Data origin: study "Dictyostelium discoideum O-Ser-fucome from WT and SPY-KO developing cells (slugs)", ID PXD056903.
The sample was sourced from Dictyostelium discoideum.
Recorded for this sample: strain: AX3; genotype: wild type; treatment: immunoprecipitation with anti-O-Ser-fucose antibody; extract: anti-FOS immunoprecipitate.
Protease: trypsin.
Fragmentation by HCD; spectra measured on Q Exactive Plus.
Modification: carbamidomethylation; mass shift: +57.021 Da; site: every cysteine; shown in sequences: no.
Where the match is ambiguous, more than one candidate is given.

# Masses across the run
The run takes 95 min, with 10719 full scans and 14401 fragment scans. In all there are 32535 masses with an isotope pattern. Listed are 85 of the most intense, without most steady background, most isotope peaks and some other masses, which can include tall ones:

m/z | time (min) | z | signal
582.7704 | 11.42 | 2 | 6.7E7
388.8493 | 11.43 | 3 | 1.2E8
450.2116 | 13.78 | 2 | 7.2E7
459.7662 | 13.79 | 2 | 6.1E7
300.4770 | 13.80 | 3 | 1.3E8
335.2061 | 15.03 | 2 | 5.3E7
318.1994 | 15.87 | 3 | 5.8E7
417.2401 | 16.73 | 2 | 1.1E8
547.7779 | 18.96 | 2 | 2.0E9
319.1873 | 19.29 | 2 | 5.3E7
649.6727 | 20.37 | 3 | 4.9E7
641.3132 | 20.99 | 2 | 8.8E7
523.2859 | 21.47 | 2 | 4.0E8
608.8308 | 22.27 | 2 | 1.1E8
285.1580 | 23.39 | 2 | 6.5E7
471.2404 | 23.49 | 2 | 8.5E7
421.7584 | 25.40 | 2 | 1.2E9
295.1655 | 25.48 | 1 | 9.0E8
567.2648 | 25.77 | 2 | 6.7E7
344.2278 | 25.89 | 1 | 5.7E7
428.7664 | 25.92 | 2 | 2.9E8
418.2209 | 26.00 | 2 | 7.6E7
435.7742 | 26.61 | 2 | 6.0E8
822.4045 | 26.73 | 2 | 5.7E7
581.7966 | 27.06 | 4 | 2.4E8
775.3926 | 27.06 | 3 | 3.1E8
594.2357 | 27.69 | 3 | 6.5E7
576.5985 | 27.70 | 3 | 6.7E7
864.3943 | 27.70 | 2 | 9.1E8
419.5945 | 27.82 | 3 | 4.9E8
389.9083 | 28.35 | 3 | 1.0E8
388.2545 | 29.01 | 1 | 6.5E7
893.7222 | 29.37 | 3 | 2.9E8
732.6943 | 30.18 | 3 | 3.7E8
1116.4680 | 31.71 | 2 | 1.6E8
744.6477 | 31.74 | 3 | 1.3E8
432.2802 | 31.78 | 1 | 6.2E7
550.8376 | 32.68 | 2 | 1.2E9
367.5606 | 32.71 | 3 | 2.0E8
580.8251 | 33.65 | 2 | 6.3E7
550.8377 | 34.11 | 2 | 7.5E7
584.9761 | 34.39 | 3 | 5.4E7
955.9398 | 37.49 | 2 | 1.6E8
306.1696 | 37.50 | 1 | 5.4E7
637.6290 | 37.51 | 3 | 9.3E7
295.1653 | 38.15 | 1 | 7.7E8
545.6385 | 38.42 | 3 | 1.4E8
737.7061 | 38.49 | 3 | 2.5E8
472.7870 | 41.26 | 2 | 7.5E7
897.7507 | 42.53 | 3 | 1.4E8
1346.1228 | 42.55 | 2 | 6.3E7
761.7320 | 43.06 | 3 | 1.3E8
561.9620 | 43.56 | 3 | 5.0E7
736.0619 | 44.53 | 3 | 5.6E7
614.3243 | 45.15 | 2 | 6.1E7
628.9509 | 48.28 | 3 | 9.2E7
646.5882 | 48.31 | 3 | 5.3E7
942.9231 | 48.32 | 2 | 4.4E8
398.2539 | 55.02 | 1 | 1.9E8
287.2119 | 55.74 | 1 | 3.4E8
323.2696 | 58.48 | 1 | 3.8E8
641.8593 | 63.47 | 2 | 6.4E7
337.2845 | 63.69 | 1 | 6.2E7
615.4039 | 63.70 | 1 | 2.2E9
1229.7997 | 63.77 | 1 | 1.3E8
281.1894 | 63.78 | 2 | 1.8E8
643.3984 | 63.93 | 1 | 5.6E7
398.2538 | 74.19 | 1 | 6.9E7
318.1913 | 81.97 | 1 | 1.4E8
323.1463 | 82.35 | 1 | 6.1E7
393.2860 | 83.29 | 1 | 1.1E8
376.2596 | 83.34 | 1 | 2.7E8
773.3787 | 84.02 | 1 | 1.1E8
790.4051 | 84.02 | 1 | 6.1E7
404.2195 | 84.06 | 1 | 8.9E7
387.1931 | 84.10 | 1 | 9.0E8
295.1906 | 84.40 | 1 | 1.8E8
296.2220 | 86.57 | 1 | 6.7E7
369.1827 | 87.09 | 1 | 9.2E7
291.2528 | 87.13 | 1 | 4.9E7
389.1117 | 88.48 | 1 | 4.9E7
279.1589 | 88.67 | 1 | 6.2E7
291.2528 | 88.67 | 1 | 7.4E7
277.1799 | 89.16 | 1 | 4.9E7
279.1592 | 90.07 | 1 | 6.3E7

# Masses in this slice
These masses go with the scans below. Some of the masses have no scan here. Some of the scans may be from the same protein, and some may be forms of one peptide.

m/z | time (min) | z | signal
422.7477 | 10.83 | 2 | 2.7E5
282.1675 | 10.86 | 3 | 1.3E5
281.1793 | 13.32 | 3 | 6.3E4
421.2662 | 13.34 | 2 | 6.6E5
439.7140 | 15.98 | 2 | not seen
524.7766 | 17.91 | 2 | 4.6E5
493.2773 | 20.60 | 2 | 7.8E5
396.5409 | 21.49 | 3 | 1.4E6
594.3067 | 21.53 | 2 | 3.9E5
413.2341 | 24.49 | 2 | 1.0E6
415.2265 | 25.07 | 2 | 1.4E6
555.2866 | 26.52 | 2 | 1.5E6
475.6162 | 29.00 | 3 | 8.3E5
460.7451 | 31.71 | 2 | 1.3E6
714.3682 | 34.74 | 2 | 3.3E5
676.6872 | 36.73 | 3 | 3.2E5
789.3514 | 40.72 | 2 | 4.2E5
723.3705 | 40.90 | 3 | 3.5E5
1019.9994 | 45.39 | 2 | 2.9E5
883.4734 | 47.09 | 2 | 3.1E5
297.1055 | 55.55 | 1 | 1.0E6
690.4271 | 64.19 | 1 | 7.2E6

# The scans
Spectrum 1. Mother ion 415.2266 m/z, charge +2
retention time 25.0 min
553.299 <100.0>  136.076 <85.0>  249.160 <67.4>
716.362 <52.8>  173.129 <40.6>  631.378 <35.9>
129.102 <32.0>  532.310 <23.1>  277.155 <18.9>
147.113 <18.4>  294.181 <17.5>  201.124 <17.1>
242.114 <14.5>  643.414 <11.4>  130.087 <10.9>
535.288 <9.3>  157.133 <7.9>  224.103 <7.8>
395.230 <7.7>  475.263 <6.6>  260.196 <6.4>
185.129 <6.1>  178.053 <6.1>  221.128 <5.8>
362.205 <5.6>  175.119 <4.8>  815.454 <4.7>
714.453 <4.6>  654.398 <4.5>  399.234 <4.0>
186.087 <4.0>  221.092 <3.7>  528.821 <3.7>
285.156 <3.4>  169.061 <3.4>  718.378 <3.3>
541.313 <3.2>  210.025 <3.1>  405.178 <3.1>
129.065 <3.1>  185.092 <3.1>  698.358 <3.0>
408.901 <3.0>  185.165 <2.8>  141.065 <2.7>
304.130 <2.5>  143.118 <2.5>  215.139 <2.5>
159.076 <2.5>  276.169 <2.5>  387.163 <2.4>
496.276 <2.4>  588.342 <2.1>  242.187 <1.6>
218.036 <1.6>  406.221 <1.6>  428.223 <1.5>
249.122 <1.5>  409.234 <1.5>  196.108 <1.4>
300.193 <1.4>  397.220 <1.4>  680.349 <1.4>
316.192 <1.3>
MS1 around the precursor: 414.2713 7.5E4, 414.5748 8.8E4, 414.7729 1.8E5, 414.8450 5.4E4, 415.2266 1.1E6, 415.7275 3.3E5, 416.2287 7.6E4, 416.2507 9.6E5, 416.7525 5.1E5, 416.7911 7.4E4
Fragment assignments:
y1 +K: 147.113
y2 +F: 294.181
y3 +T: 395.230
y4 +T: 496.276
y5 +G: 553.299
y6 +Y: 716.362
b2 +LY: 277.155
y1-H2O: 129.102
y1-NH3: 130.087
y2-H2O: 276.169
y5-H2O: 535.288
a2: 249.160
p-H2O 2+: 406.221
int(GT-H2O): 141.065
int(GT): 159.076
int(YG): 221.092
int(TF-CO): 221.128
int(TF): 249.122
imm Y: 136.076
Plausible peptides:
- LYGTTFK	99%
Protein: Large ribosomal subunit protein eL31 (rpl31, Q54XB5)

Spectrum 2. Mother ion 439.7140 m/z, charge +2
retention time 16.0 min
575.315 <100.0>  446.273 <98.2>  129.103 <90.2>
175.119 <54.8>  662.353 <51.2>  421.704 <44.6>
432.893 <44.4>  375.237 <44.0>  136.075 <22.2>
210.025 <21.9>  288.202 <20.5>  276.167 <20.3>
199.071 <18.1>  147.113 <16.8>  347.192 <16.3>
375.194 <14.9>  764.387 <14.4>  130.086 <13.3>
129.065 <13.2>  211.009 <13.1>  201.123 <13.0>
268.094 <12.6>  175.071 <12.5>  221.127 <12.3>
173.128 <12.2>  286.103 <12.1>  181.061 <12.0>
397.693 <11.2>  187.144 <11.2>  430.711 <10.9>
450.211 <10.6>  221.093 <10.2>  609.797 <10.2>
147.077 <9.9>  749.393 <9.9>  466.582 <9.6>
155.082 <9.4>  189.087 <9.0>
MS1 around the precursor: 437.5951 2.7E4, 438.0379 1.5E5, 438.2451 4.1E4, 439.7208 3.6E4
Fragment assignments:
y1 +R: 175.119
y2 +T: 276.167
y3 +V: 375.237
y4 +A: 446.273
y5 +E: 575.315
y6 +S: 662.353
y7 2+ +S: 375.194
b2-H2O: 199.071
b3-H2O: 286.103
a2: 189.087
p-H2O 2+: 430.711
int(SS-CO): 147.077
int(VT-CO): 173.128
int(SS): 175.071
int(VT): 201.123
Plausible peptides:
- [Acetyl]-SSSEAVTR	99%
Protein: Large ribosomal subunit protein eL31 (rpl31, Q54XB5)

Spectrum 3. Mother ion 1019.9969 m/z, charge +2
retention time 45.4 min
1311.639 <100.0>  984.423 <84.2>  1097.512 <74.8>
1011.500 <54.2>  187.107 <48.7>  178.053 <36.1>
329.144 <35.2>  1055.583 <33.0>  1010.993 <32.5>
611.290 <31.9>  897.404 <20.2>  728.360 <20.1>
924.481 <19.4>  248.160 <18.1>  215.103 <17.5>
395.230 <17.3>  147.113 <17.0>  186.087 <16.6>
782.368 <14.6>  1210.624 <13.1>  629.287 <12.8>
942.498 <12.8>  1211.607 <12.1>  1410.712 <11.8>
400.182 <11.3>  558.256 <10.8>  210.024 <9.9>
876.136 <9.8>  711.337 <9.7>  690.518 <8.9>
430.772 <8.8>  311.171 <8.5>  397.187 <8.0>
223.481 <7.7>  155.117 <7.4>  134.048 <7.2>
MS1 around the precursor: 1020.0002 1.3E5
Fragment assignments:
y1 +K: 147.113
y2 +T: 248.160
y3 +F: 395.230
y7: 782.368
y8 +D: 897.404
y9 +S: 984.423
y10 +L: 1097.512
y12 +TL: 1311.639
y13 +V: 1410.712
b2 +DV: 215.103
b3 +N: 329.144
b4 +A: 400.182
b6 +GT: 558.256
b7 +A: 629.287
b8 +V: 728.360
b10 +TL: 942.498
b11 +L: 1055.583
b8-NH3: 711.337
b10-H2O: 924.481
a2: 187.107
p-H2O 2+: 1010.993
p-NH3 2+: 1011.500
int(NA): 186.087
Plausible peptides:
- DVNAGTAVTLLSDGNSEFTK	99%
Protein: Thioredoxin domain-containing protein (prdx5, Q54N76)

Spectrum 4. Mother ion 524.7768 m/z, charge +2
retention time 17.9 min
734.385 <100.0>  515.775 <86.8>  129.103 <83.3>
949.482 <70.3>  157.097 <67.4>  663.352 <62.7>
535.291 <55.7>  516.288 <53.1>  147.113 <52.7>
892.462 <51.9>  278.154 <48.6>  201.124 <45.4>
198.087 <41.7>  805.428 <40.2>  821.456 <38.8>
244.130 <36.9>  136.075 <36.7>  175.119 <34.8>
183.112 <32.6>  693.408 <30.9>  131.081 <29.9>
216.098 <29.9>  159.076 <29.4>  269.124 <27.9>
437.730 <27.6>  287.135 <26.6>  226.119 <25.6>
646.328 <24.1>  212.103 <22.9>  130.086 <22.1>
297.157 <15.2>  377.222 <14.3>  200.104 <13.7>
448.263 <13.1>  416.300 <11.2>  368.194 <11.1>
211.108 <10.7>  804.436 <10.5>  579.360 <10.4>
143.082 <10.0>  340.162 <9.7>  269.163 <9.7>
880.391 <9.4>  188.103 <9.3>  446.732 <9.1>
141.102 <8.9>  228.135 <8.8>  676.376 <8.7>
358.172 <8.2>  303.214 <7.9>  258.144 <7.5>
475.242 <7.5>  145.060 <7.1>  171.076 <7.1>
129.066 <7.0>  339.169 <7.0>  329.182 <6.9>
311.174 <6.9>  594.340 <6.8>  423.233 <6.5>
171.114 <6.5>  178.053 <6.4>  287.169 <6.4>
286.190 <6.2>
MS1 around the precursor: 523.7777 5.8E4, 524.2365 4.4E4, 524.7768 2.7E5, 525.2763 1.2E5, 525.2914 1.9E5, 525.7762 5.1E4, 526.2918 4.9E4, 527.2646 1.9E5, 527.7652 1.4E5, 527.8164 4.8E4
Fragment assignments:
y1 +K: 147.113
y2 +M: 278.154
y3 +V: 377.222
y4 +A: 448.263
y5 +S: 535.291
y6 +Q: 663.352
y7 +A: 734.385
y8 +A: 805.428
y9 +S: 892.462
y9 2+: 446.732
y10 +G: 949.482
y10 2+: 475.242
b2 +VG: 157.097
b3 +S: 244.130
y1-NH3: 130.086
y6-NH3: 646.328
y9-H2O 2+: 437.730
b3-H2O: 226.119
b4-H2O: 297.157
b5-H2O: 368.194
a2: 129.103
p-H2O 2+: 515.775
int(SA-CO): 131.081
int(AA): 143.082
int(GS): 145.060
int(SA): 159.076
int(AV): 171.114
int(QS-CO): 188.103
int(QS-H2O): 198.087
int(AQ): 200.104
int(QS): 216.098
int(SAV): 258.144
int(AQS-H2O): 269.124
int(AQS): 287.135
int(SAAQ): 358.172
Plausible peptides:
- VGSAAQSAVMK	99%
Protein: ATP synthase subunit alpha, mitochondrial (atp1, Q9XPJ9)

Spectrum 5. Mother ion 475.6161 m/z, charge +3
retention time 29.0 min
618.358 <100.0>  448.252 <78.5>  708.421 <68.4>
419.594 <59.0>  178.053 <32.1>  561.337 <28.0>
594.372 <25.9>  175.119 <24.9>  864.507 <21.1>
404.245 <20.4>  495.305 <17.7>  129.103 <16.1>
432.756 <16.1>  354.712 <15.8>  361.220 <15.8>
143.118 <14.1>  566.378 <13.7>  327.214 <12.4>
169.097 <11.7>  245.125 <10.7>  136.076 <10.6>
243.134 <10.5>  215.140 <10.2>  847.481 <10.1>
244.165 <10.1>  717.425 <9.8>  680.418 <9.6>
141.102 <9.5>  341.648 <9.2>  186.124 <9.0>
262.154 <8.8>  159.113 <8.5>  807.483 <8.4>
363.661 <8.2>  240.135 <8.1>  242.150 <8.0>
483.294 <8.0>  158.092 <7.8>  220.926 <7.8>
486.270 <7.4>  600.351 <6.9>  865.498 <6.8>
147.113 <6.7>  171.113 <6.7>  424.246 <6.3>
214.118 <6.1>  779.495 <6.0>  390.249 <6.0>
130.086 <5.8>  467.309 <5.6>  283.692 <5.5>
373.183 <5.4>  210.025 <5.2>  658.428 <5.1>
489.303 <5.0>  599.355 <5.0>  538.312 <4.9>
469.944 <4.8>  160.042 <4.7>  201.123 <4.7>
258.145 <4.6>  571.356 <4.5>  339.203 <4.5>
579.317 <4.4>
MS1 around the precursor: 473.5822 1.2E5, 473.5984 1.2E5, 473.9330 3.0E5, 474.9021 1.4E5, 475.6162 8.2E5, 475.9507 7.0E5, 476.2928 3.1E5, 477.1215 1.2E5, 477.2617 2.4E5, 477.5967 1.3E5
Fragment assignments:
y1 +R: 175.119
y2 +S: 262.154
y3 +V: 361.220
y4 +S: 448.252
y5 +L: 561.337
y6 +G: 618.358
y7 +V: 717.425
b2 +GI: 171.113
b3 +R: 327.214
b5 +PA: 495.305
b6 +V: 594.372
b7 +N: 708.421
b7 2+: 354.712
b8 +V: 807.483
b8 2+: 404.245
b9 +G: 864.507
b9 2+: 432.756
b10 2+ +L: 489.303
y1-NH3: 158.092
y2-NH3: 245.125
y6-H2O: 600.351
b9-NH3: 847.481
b9-NH3 2+: 424.246
a2: 143.118
a5: 467.309
a6: 566.378
a7: 680.418
a8: 779.495
p-NH3 3+: 469.944
int(PA-CO): 141.102
int(PA): 169.097
int(VN-CO): 186.124
int(LS): 201.123
int(VN): 214.118
int(GLS-H2O): 240.135
int(GLS): 258.145
Plausible peptides:
- GIRPAVNVGLSVSR	99%
Protein: ATP synthase subunit alpha, mitochondrial (atp1, Q9XPJ9)

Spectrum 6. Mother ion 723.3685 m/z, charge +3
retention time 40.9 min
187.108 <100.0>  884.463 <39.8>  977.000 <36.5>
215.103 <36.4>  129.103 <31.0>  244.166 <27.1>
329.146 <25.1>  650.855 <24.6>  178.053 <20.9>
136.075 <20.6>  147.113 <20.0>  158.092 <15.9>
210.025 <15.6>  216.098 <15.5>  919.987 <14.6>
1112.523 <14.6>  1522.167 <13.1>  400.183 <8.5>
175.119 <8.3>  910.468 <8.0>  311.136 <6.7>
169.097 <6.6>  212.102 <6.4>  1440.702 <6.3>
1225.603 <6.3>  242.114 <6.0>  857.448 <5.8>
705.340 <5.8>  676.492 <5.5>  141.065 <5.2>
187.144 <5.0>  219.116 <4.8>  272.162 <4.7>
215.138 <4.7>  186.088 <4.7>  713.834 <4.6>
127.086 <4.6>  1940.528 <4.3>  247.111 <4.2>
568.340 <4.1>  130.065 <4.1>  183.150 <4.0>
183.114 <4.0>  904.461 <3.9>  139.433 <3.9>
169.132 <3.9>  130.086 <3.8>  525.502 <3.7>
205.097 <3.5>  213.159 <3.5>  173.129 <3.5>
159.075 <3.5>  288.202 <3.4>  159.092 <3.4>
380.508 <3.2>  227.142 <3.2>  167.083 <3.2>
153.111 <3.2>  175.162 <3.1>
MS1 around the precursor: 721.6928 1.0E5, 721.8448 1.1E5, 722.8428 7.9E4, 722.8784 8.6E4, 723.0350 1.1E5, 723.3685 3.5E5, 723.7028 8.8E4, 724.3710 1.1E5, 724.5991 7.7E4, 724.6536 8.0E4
Fragment assignments:
y1 +K: 147.113
y8: 910.468
y10 +SD: 1112.523
y11 +L: 1225.603
y17 2+: 884.463
y18 2+ +A: 919.987
y19 2+ +N: 977.000
b2 +DV: 215.103
b3 +N: 329.146
b4 +A: 400.183
y1-H2O: 129.103
y1-NH3: 130.086
b3-H2O: 311.136
a2: 187.108
int(GT-H2O): 141.065
int(NA-CO): 158.092
int(GT): 159.075
int(NA): 186.088
int(TL-CO): 187.144
int(TL): 215.138
int(TAV): 272.162
Plausible peptides:
- DVNAGTAVTLLSDGNSEFTKK at M+1	90%
Protein: Thioredoxin domain-containing protein (prdx5, Q54N76)

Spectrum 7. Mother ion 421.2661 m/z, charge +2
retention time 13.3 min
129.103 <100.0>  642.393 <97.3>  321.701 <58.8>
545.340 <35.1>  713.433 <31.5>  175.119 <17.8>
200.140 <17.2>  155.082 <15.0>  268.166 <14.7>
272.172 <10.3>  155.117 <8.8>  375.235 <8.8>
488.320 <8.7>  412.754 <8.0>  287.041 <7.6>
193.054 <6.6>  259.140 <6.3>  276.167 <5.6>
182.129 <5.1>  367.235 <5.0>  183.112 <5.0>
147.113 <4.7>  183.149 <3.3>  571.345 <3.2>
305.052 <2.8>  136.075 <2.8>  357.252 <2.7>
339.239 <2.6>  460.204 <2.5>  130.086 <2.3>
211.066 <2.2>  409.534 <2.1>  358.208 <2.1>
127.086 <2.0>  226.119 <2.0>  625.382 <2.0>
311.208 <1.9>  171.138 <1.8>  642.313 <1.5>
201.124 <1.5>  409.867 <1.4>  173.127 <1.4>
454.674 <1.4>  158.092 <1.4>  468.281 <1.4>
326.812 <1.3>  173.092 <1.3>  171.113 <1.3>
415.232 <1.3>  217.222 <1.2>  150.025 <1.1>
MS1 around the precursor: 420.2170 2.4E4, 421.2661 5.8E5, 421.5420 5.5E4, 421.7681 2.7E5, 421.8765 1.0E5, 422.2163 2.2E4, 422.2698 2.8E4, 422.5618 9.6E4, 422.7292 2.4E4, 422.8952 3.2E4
Fragment assignments:
y1 +R: 175.119
y2 +T: 276.167
y3 +V: 375.235
y4 +I: 488.320
y5 +G: 545.340
y6 +P: 642.393
y6 2+: 321.701
y7 +A: 713.433
b2 +KA: 200.140
y1-NH3: 158.092
y2-NH3: 259.140
y3-NH3: 358.208
b2-H2O: 182.129
b2-NH3: 183.112
p-NH3 2+: 412.754
int(PG-CO): 127.086
int(PG): 155.082
int(GI): 171.113
int(VT-CO): 173.127
int(VT): 201.124
int(APG): 226.119
int(PGI): 268.166
int(PGIV): 367.235
int(PGIVT): 468.281
Plausible peptides:
- KAPGIVTR	99%
Protein: ATP synthase subunit alpha, mitochondrial (atp1, Q9XPJ9)

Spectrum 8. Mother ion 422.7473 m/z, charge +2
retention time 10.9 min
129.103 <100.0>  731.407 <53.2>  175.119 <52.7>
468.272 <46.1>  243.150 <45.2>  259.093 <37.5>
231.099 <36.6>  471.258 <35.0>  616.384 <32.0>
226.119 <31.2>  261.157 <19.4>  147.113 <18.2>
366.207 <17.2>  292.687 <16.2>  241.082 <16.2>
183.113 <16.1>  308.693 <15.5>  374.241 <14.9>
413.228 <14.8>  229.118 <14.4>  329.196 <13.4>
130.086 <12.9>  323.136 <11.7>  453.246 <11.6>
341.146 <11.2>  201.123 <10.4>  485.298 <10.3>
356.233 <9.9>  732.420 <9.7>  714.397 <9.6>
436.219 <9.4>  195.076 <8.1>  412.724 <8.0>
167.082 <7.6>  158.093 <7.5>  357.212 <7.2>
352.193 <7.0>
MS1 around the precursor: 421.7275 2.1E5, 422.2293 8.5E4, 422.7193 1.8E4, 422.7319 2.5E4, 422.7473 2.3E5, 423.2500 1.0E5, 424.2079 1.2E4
Fragment assignments:
y1 +K: 147.113
y2 +N: 261.157
y3 +L: 374.241
y5 +NK: 616.384
y5 2+: 308.693
y6 +D: 731.407
y6 2+: 366.207
b2 +ID: 229.118
b4 +NK: 471.258
y1-H2O: 129.103
y1-NH3: 130.086
y3-H2O: 356.233
y3-NH3: 357.212
b4-H2O: 453.246
a2: 201.123
Plausible peptides:
- IDNKLNK	85%
Protein: Large ribosomal subunit protein eL31 (rpl31, Q54XB5) (or a close relative)

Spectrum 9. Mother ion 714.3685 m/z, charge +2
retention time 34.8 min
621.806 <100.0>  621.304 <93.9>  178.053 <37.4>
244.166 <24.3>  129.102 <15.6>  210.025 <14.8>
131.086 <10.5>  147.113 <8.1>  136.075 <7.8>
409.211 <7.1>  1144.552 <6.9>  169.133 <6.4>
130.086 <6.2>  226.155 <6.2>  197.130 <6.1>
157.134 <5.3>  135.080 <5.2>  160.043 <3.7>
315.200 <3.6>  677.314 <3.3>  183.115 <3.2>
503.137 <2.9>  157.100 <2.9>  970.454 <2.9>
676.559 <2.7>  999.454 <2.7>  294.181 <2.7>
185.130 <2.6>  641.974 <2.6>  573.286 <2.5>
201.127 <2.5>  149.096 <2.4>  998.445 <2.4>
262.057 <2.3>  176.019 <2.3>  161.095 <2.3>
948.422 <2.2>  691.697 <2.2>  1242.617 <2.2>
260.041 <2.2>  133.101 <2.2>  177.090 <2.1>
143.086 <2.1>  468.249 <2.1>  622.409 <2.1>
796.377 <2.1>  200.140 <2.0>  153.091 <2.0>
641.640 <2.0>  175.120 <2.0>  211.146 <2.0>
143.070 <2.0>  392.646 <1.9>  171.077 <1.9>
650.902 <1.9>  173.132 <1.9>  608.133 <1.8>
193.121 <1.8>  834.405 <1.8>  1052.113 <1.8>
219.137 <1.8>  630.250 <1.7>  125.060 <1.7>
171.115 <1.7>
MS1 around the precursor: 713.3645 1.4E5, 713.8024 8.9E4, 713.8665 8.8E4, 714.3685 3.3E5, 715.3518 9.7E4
Fragment assignments:
y1 +K: 147.113
y2 +P: 244.166
y3 +A: 315.200
y6 +CAM: 677.314
y9 +DGV: 948.422
y11 +PV: 1144.552
y12 2+ +P: 621.304
b2 +AL: 185.130
y1-H2O: 129.102
y1-NH3: 130.086
y2-H2O: 226.155
a2: 157.134
int(PPV): 294.181
int(PPVD): 409.211
int(PVDGV): 468.249
y12 2+ isotope: 621.806
Plausible peptides:
- ALPPVDGVCAMAPK at M+2	99%
Protein: Thioredoxin domain-containing protein (prdx5, Q54N76)

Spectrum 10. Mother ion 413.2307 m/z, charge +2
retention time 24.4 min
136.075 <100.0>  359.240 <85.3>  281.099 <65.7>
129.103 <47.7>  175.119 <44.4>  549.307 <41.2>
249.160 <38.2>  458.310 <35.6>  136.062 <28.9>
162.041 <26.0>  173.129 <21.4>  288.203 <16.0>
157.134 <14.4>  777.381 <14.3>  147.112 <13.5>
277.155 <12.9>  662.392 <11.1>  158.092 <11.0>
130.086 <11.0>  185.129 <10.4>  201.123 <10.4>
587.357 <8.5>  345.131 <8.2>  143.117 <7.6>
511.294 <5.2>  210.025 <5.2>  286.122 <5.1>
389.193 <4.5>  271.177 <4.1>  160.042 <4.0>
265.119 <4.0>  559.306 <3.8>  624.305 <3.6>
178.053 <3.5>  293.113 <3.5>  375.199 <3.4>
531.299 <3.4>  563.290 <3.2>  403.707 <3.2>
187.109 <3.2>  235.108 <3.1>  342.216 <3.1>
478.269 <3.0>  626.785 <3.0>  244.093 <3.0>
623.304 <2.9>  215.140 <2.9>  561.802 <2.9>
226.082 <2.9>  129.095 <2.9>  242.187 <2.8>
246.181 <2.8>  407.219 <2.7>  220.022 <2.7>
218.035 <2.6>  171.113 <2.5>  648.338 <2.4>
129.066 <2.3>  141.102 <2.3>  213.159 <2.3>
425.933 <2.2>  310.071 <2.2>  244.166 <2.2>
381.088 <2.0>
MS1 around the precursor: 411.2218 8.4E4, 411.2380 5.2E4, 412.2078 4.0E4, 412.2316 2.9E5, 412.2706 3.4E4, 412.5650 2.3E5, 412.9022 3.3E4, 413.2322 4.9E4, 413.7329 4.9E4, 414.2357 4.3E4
Fragment assignments:
y1 +K: 147.112
y2 +V: 246.181
y4 +TM: 478.269
y5 +A: 549.307
y6 +L: 662.392
b2 +YL: 277.155
y1-H2O: 129.103
y1-NH3: 130.086
y5-H2O: 531.299
a2: 249.160
imm Y: 136.075
Plausible peptides:
- YLATMVK	75%
Protein: Myb domain-containing protein (DDB_G0278179, Q54YL9), if the peptide is right

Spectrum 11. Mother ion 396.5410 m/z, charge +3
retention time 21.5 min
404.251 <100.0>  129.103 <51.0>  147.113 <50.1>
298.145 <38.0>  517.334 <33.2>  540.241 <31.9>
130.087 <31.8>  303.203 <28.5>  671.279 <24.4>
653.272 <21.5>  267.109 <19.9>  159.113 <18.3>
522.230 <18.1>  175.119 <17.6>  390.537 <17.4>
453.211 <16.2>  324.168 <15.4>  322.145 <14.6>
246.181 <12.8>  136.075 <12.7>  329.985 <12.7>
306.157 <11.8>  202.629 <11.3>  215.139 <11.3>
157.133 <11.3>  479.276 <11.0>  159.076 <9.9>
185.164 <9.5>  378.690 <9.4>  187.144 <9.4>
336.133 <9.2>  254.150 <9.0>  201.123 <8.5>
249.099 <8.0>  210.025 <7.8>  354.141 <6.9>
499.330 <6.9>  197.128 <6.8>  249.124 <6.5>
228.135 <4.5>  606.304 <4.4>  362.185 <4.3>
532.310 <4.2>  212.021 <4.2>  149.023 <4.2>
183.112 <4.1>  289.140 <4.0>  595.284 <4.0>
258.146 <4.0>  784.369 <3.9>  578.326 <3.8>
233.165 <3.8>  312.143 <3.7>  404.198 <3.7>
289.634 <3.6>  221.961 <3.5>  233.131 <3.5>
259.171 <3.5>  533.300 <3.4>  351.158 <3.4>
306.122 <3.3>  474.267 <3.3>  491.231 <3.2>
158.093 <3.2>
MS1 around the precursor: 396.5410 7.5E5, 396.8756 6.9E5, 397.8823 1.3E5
Fragment assignments:
y1 +K: 147.113
y2 +V: 246.181
y3 +G: 303.203
y4 +T: 404.251
y4 2+: 202.629
y5 +L: 517.334
y5 2+: 259.171
b3 +SVH: 324.168
b4 +E: 453.211
b5 +S: 540.241
b6 +M: 671.279
b7 +L: 784.369
y1-H2O: 129.103
y1-NH3: 130.087
b3-H2O: 306.157
b5-H2O: 522.230
b6-H2O: 653.272
a2: 159.113
p-H2O 3+: 390.537
int(TG): 159.076
int(LT-CO): 187.144
int(LT-H2O): 197.128
int(LT): 215.139
int(HE-H2O): 249.099
int(TGV): 258.146
int(HE): 267.109
int(HES-H2O): 336.133
int(HES): 354.141
Plausible peptides:
- SVHESMLTGVK	99%
Protein: ATP synthase subunit alpha, mitochondrial (atp1, Q9XPJ9)

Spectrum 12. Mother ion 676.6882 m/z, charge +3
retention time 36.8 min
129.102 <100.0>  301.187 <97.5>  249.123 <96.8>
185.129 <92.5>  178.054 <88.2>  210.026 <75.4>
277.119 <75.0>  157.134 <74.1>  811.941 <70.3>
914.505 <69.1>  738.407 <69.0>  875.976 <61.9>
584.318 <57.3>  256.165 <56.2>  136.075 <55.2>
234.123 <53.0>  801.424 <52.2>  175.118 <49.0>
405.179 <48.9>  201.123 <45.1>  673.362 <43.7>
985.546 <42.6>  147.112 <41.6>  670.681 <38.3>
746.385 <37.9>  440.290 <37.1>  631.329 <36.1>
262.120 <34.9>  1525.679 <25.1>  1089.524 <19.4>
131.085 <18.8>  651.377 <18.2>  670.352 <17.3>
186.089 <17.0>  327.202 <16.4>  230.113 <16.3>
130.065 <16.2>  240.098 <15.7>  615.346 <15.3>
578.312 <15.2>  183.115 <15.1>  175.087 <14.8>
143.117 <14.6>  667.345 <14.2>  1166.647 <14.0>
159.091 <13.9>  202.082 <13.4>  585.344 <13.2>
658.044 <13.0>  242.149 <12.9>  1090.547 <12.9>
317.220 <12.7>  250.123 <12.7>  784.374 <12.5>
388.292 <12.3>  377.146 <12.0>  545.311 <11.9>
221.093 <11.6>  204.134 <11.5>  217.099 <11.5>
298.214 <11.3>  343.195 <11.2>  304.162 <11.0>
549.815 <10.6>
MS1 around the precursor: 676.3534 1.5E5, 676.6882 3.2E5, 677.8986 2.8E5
Fragment assignments:
y1 +K: 147.112
y3 +LK: 388.292
y12 2+: 651.377
y14 2+ +SS: 738.407
y15 2+ +F: 811.941
y16 2+ +Q: 875.976
y16 3+: 584.318
b2 +FE: 277.119
b3 +Q: 405.179
y1-H2O: 129.102
y11-H2O 2+: 585.344
a2: 249.123
p-H2O 3+: 670.352
p-NH3 3+: 670.681
Plausible peptides:
- FEQFSSNADAVTTQILKK at M+1	90%
Protein: ATP synthase subunit alpha, mitochondrial (atp1, Q9XPJ9)

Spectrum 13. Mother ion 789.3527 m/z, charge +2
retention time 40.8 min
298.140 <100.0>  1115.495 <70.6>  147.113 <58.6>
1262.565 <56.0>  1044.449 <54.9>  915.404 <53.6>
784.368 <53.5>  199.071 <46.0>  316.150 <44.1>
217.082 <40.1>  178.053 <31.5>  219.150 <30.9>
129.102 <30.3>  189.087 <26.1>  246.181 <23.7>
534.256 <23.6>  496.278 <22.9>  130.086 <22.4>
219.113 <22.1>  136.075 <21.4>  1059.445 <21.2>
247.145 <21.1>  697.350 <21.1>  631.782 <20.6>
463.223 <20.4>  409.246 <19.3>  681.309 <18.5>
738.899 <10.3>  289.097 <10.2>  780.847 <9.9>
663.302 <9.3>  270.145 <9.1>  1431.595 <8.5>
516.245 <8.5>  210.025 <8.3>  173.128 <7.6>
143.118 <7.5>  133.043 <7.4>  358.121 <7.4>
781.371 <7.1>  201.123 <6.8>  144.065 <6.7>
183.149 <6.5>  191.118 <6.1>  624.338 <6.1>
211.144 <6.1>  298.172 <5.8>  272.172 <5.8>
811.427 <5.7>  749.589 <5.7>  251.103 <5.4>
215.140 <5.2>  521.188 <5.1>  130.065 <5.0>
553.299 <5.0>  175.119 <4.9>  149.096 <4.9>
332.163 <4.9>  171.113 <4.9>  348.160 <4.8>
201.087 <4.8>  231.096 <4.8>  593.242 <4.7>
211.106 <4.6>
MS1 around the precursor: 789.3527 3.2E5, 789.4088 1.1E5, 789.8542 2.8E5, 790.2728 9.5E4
Fragment assignments:
y1 +K: 147.113
y2 +V: 246.181
y3 +Y: 409.246
y4 +S: 496.278
y5 +Q: 624.338
y6 +C: 784.368
y7 +M: 915.404
y8 +E: 1044.449
y9 +A: 1115.495
y10 +F: 1262.565
y10 2+: 631.782
y11 2+ +V: 681.309
b2 +DT: 217.082
b3 +V: 316.150
b4 +F: 463.223
b5 +A: 534.256
b6 +E: 663.302
b12: 1431.595
y1-H2O: 129.102
y1-NH3: 130.086
b2-H2O: 199.071
b3-H2O: 298.140
b5-H2O: 516.245
a2: 189.087
p-NH3 2+: 780.847
int(TV-CO): 173.128
int(FA-CO): 191.118
int(AE): 201.087
int(TV): 201.123
int(FA): 219.113
int(VF-CO): 219.150
int(VF): 247.145
int(SY): 251.103
int(CQ): 289.097
imm C(cam): 133.043
imm Y: 136.075
Plausible peptides:
- DTVFAEMCQSYVK	99%
Protein: ATP synthase subunit alpha, mitochondrial (atp1, Q9XPJ9)

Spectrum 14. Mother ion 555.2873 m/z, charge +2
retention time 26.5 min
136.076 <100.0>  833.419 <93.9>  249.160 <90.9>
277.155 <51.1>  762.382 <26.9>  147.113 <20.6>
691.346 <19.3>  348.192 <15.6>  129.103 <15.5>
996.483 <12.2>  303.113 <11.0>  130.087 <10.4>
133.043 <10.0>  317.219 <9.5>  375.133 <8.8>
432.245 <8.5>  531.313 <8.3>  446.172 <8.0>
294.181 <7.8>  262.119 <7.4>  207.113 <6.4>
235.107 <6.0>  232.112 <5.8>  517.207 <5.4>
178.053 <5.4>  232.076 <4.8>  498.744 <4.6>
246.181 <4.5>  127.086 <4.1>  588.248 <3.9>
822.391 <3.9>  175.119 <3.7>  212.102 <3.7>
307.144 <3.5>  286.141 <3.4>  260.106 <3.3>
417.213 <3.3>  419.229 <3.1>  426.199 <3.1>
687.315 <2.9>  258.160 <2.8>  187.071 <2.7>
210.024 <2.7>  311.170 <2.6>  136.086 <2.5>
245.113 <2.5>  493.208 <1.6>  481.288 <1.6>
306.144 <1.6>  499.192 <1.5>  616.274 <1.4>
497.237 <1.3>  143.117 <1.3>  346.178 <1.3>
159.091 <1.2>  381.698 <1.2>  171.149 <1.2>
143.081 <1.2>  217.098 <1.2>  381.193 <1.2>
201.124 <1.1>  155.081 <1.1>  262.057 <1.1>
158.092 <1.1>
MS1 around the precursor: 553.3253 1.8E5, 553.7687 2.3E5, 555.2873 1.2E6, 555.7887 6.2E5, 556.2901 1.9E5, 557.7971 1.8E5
Fragment assignments:
y1 +K: 147.113
y2 +V: 246.181
y3 +A: 317.219
y4 +D: 432.245
y5 +V: 531.313
y6 +C: 691.346
y6 2+: 346.178
y7 +A: 762.382
y7 2+: 381.698
y8 +A: 833.419
y8 2+: 417.213
y9 +Y: 996.483
y9 2+: 498.744
b2 +LY: 277.155
b3 +A: 348.192
b4 +A: 419.229
y1-H2O: 129.103
y1-NH3: 130.087
a2: 249.160
int(AA): 143.081
int(DA): 187.071
int(YA-CO): 207.113
int(AC): 232.076
int(CV-CO): 232.112
int(YA): 235.107
int(CV): 260.106
int(VDA): 286.141
int(AAC): 303.113
int(YAA): 306.144
int(CVD): 375.133
int(ACVD): 446.172
imm C(cam): 133.043
imm Y: 136.076
Plausible peptides:
- LYAACVDAVK	99%
Protein: ATP synthase subunit alpha, mitochondrial (atp1, Q9XPJ9)

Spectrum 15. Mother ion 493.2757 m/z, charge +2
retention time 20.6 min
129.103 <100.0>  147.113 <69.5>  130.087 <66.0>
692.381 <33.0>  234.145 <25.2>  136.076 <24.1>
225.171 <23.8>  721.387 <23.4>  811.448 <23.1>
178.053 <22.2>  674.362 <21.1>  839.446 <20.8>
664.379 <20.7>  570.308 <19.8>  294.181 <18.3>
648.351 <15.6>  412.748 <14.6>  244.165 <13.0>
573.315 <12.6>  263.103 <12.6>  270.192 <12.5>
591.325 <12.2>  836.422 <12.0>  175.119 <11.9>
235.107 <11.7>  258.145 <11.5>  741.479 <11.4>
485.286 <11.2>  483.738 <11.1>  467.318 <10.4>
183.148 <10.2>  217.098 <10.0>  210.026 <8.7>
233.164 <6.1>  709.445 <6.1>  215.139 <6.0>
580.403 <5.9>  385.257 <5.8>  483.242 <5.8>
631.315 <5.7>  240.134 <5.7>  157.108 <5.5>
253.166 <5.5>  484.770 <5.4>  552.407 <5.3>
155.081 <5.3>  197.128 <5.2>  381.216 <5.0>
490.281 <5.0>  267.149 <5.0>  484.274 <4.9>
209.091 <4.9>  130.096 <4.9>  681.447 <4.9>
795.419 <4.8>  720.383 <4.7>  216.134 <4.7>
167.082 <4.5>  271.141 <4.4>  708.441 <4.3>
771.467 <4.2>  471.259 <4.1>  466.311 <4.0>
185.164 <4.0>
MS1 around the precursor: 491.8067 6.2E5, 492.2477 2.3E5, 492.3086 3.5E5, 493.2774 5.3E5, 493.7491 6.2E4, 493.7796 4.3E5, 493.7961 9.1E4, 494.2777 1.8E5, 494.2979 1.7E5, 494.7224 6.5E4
Fragment assignments:
y1 +K: 147.113
y2 +F: 294.181
b2 +RL: 270.192
b4 +YG: 490.281
b5 +T: 591.325
b6 +T: 692.381
b7 +F: 839.446
y1-H2O: 129.103
y1-NH3: 130.087
y7-H2O: 811.448
b2-NH3: 253.166
b5-H2O: 573.315
b6-H2O: 674.362
a6: 664.379
p-H2O 2+: 484.274
p-NH3 2+: 484.770
imm Y: 136.076
Plausible peptides:
- RLYGTTFK	98%
Protein: Large ribosomal subunit protein eL31 (rpl31, Q54XB5)

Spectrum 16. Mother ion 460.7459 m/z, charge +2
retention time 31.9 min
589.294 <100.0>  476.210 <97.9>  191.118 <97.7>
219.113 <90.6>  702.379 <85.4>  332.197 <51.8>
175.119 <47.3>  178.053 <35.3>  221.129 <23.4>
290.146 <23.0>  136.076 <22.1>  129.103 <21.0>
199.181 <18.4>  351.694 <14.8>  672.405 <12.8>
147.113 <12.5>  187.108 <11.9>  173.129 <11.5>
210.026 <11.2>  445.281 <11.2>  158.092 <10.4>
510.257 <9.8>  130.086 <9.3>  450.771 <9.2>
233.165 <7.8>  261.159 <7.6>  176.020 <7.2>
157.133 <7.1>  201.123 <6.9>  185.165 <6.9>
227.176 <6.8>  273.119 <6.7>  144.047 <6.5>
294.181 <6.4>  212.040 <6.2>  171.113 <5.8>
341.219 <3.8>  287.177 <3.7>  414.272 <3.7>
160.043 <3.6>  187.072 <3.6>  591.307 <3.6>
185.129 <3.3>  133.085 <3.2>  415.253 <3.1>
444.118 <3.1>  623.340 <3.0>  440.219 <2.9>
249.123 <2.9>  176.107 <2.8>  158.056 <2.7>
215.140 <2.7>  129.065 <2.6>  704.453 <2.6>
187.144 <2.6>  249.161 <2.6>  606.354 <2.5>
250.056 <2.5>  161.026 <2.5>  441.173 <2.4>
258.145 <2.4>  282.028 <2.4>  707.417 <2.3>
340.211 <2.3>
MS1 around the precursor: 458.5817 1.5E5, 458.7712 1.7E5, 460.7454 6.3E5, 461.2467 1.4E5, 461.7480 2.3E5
Fragment assignments:
y1 +R: 175.119
y2 +D: 290.146
y4 +GE: 476.210
y5 +L: 589.294
y6 +L: 702.379
y6 2+: 351.694
b2 +AF: 219.113
b3 +L: 332.197
b4 +L: 445.281
y1-NH3: 158.092
y2-NH3: 273.119
a2: 191.118
int(LG): 171.113
int(GE): 187.072
int(LL-CO): 199.181
int(LL): 227.176
int(FL-CO): 233.165
int(FL): 261.159
Plausible peptides:
- AFLLGEDR	99%
Protein: Thioredoxin domain-containing protein (prdx5, Q54N76)

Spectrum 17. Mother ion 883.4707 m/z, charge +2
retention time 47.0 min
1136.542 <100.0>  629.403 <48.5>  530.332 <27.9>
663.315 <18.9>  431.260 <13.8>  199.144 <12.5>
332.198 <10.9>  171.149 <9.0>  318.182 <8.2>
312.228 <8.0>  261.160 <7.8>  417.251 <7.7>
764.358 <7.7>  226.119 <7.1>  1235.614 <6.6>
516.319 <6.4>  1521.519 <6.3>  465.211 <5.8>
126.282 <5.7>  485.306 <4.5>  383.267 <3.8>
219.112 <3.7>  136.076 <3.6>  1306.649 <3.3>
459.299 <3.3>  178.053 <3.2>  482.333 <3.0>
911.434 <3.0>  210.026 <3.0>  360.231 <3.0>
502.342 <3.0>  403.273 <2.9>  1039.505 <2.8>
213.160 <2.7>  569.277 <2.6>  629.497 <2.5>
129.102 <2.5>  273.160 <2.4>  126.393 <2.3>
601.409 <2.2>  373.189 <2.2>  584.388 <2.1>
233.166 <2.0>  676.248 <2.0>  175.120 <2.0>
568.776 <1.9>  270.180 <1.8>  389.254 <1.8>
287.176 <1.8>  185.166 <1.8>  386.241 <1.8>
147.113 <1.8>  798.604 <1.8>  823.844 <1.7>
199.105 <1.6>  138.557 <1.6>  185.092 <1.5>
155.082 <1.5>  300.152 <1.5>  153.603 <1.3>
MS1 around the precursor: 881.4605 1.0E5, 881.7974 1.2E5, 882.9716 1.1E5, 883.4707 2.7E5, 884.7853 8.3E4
Fragment assignments:
y1 +K: 147.113
y4 +CSA: 465.211
y6 +PT: 663.315
y7 +T: 764.358
y8 +F: 911.434
y11 +PGA: 1136.542
y11 2+: 568.776
y12 +V: 1235.614
y13 +A: 1306.649
b2 +VV: 199.144
b3 +L: 312.228
b4 +F: 459.299
b5 +A: 530.332
b6 +V: 629.403
y1-H2O: 129.102
y3-H2O: 287.176
a2: 171.149
a5: 502.342
a6: 601.409
int(PG): 155.082
int(VL-CO): 185.166
int(VL): 213.160
int(FA): 219.112
int(PGA): 226.119
int(LF-CO): 233.166
int(LF): 261.160
int(FAV): 318.182
int(LFA): 332.198
int(VLF): 360.231
int(PGAF): 373.189
y11 2+ isotope: 569.277
Plausible peptides:
- VVLFAVPGAFTPTCSAK at M+1	99%
Protein: Thioredoxin domain-containing protein (prdx5, Q54N76)

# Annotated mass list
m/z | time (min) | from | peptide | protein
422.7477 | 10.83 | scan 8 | IDNKLNK | rpl31 (or a close relative)
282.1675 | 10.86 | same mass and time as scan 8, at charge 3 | IDNKLNK | rpl31 (or a close relative)
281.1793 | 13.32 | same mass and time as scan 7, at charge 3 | KAPGIVTR | atp1
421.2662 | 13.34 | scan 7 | KAPGIVTR | atp1
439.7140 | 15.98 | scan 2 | [Acetyl]-SSSEAVTR | rpl31
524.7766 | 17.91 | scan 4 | VGSAAQSAVMK | atp1
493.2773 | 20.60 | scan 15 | RLYGTTFK | rpl31
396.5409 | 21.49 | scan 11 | SVHESMLTGVK | atp1
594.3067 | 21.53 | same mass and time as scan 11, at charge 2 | SVHESMLTGVK | atp1
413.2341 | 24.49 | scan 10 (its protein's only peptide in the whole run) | YLATMVK (uncertain) | Myb domain-containing protein (Q54YL9), if the peptide is right (rests on one peptide)
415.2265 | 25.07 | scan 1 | LYGTTFK | rpl31
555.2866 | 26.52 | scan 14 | LYAACVDAVK | atp1
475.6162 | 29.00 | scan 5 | GIRPAVNVGLSVSR | atp1
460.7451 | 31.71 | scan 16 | AFLLGEDR | prdx5
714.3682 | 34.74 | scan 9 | ALPPVDGVCAMAPK at M+2 | prdx5
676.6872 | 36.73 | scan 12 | FEQFSSNADAVTTQILKK at M+1 | atp1
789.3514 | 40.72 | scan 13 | DTVFAEMCQSYVK | atp1
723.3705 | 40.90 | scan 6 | DVNAGTAVTLLSDGNSEFTKK at M+1 | prdx5
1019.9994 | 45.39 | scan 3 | DVNAGTAVTLLSDGNSEFTK | prdx5
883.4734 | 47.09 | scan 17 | VVLFAVPGAFTPTCSAK at M+1 | prdx5
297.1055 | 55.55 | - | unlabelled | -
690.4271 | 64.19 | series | likely a PEG-type polymer or detergent, one of a series 44.026 Da apart in neutral mass | -

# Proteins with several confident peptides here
- Scans 1, 2, 8 and 15: 4 peptides of Large ribosomal subunit protein eL31 (rpl31, Q54XB5). These scans cover residues 2-9, 18-25 and 50-56 of its 111 residues. 1 of the peptides could also come from a close relative.
- Scans 3, 6, 9, 16 and 17: 5 peptides of Thioredoxin domain-containing protein (prdx5, Q54N76). These scans cover residues 22-35, 47-63, 100-120 and 129-136 of its 172 residues.
- Scans 4, 5, 7, 11, 12, 13 and 14: 7 peptides of ATP synthase subunit alpha, mitochondrial (atp1, Q9XPJ9). These scans cover residues 151-158, 160-170, 372-396, 415-432, 492-501 and 507-519 of its 519 residues.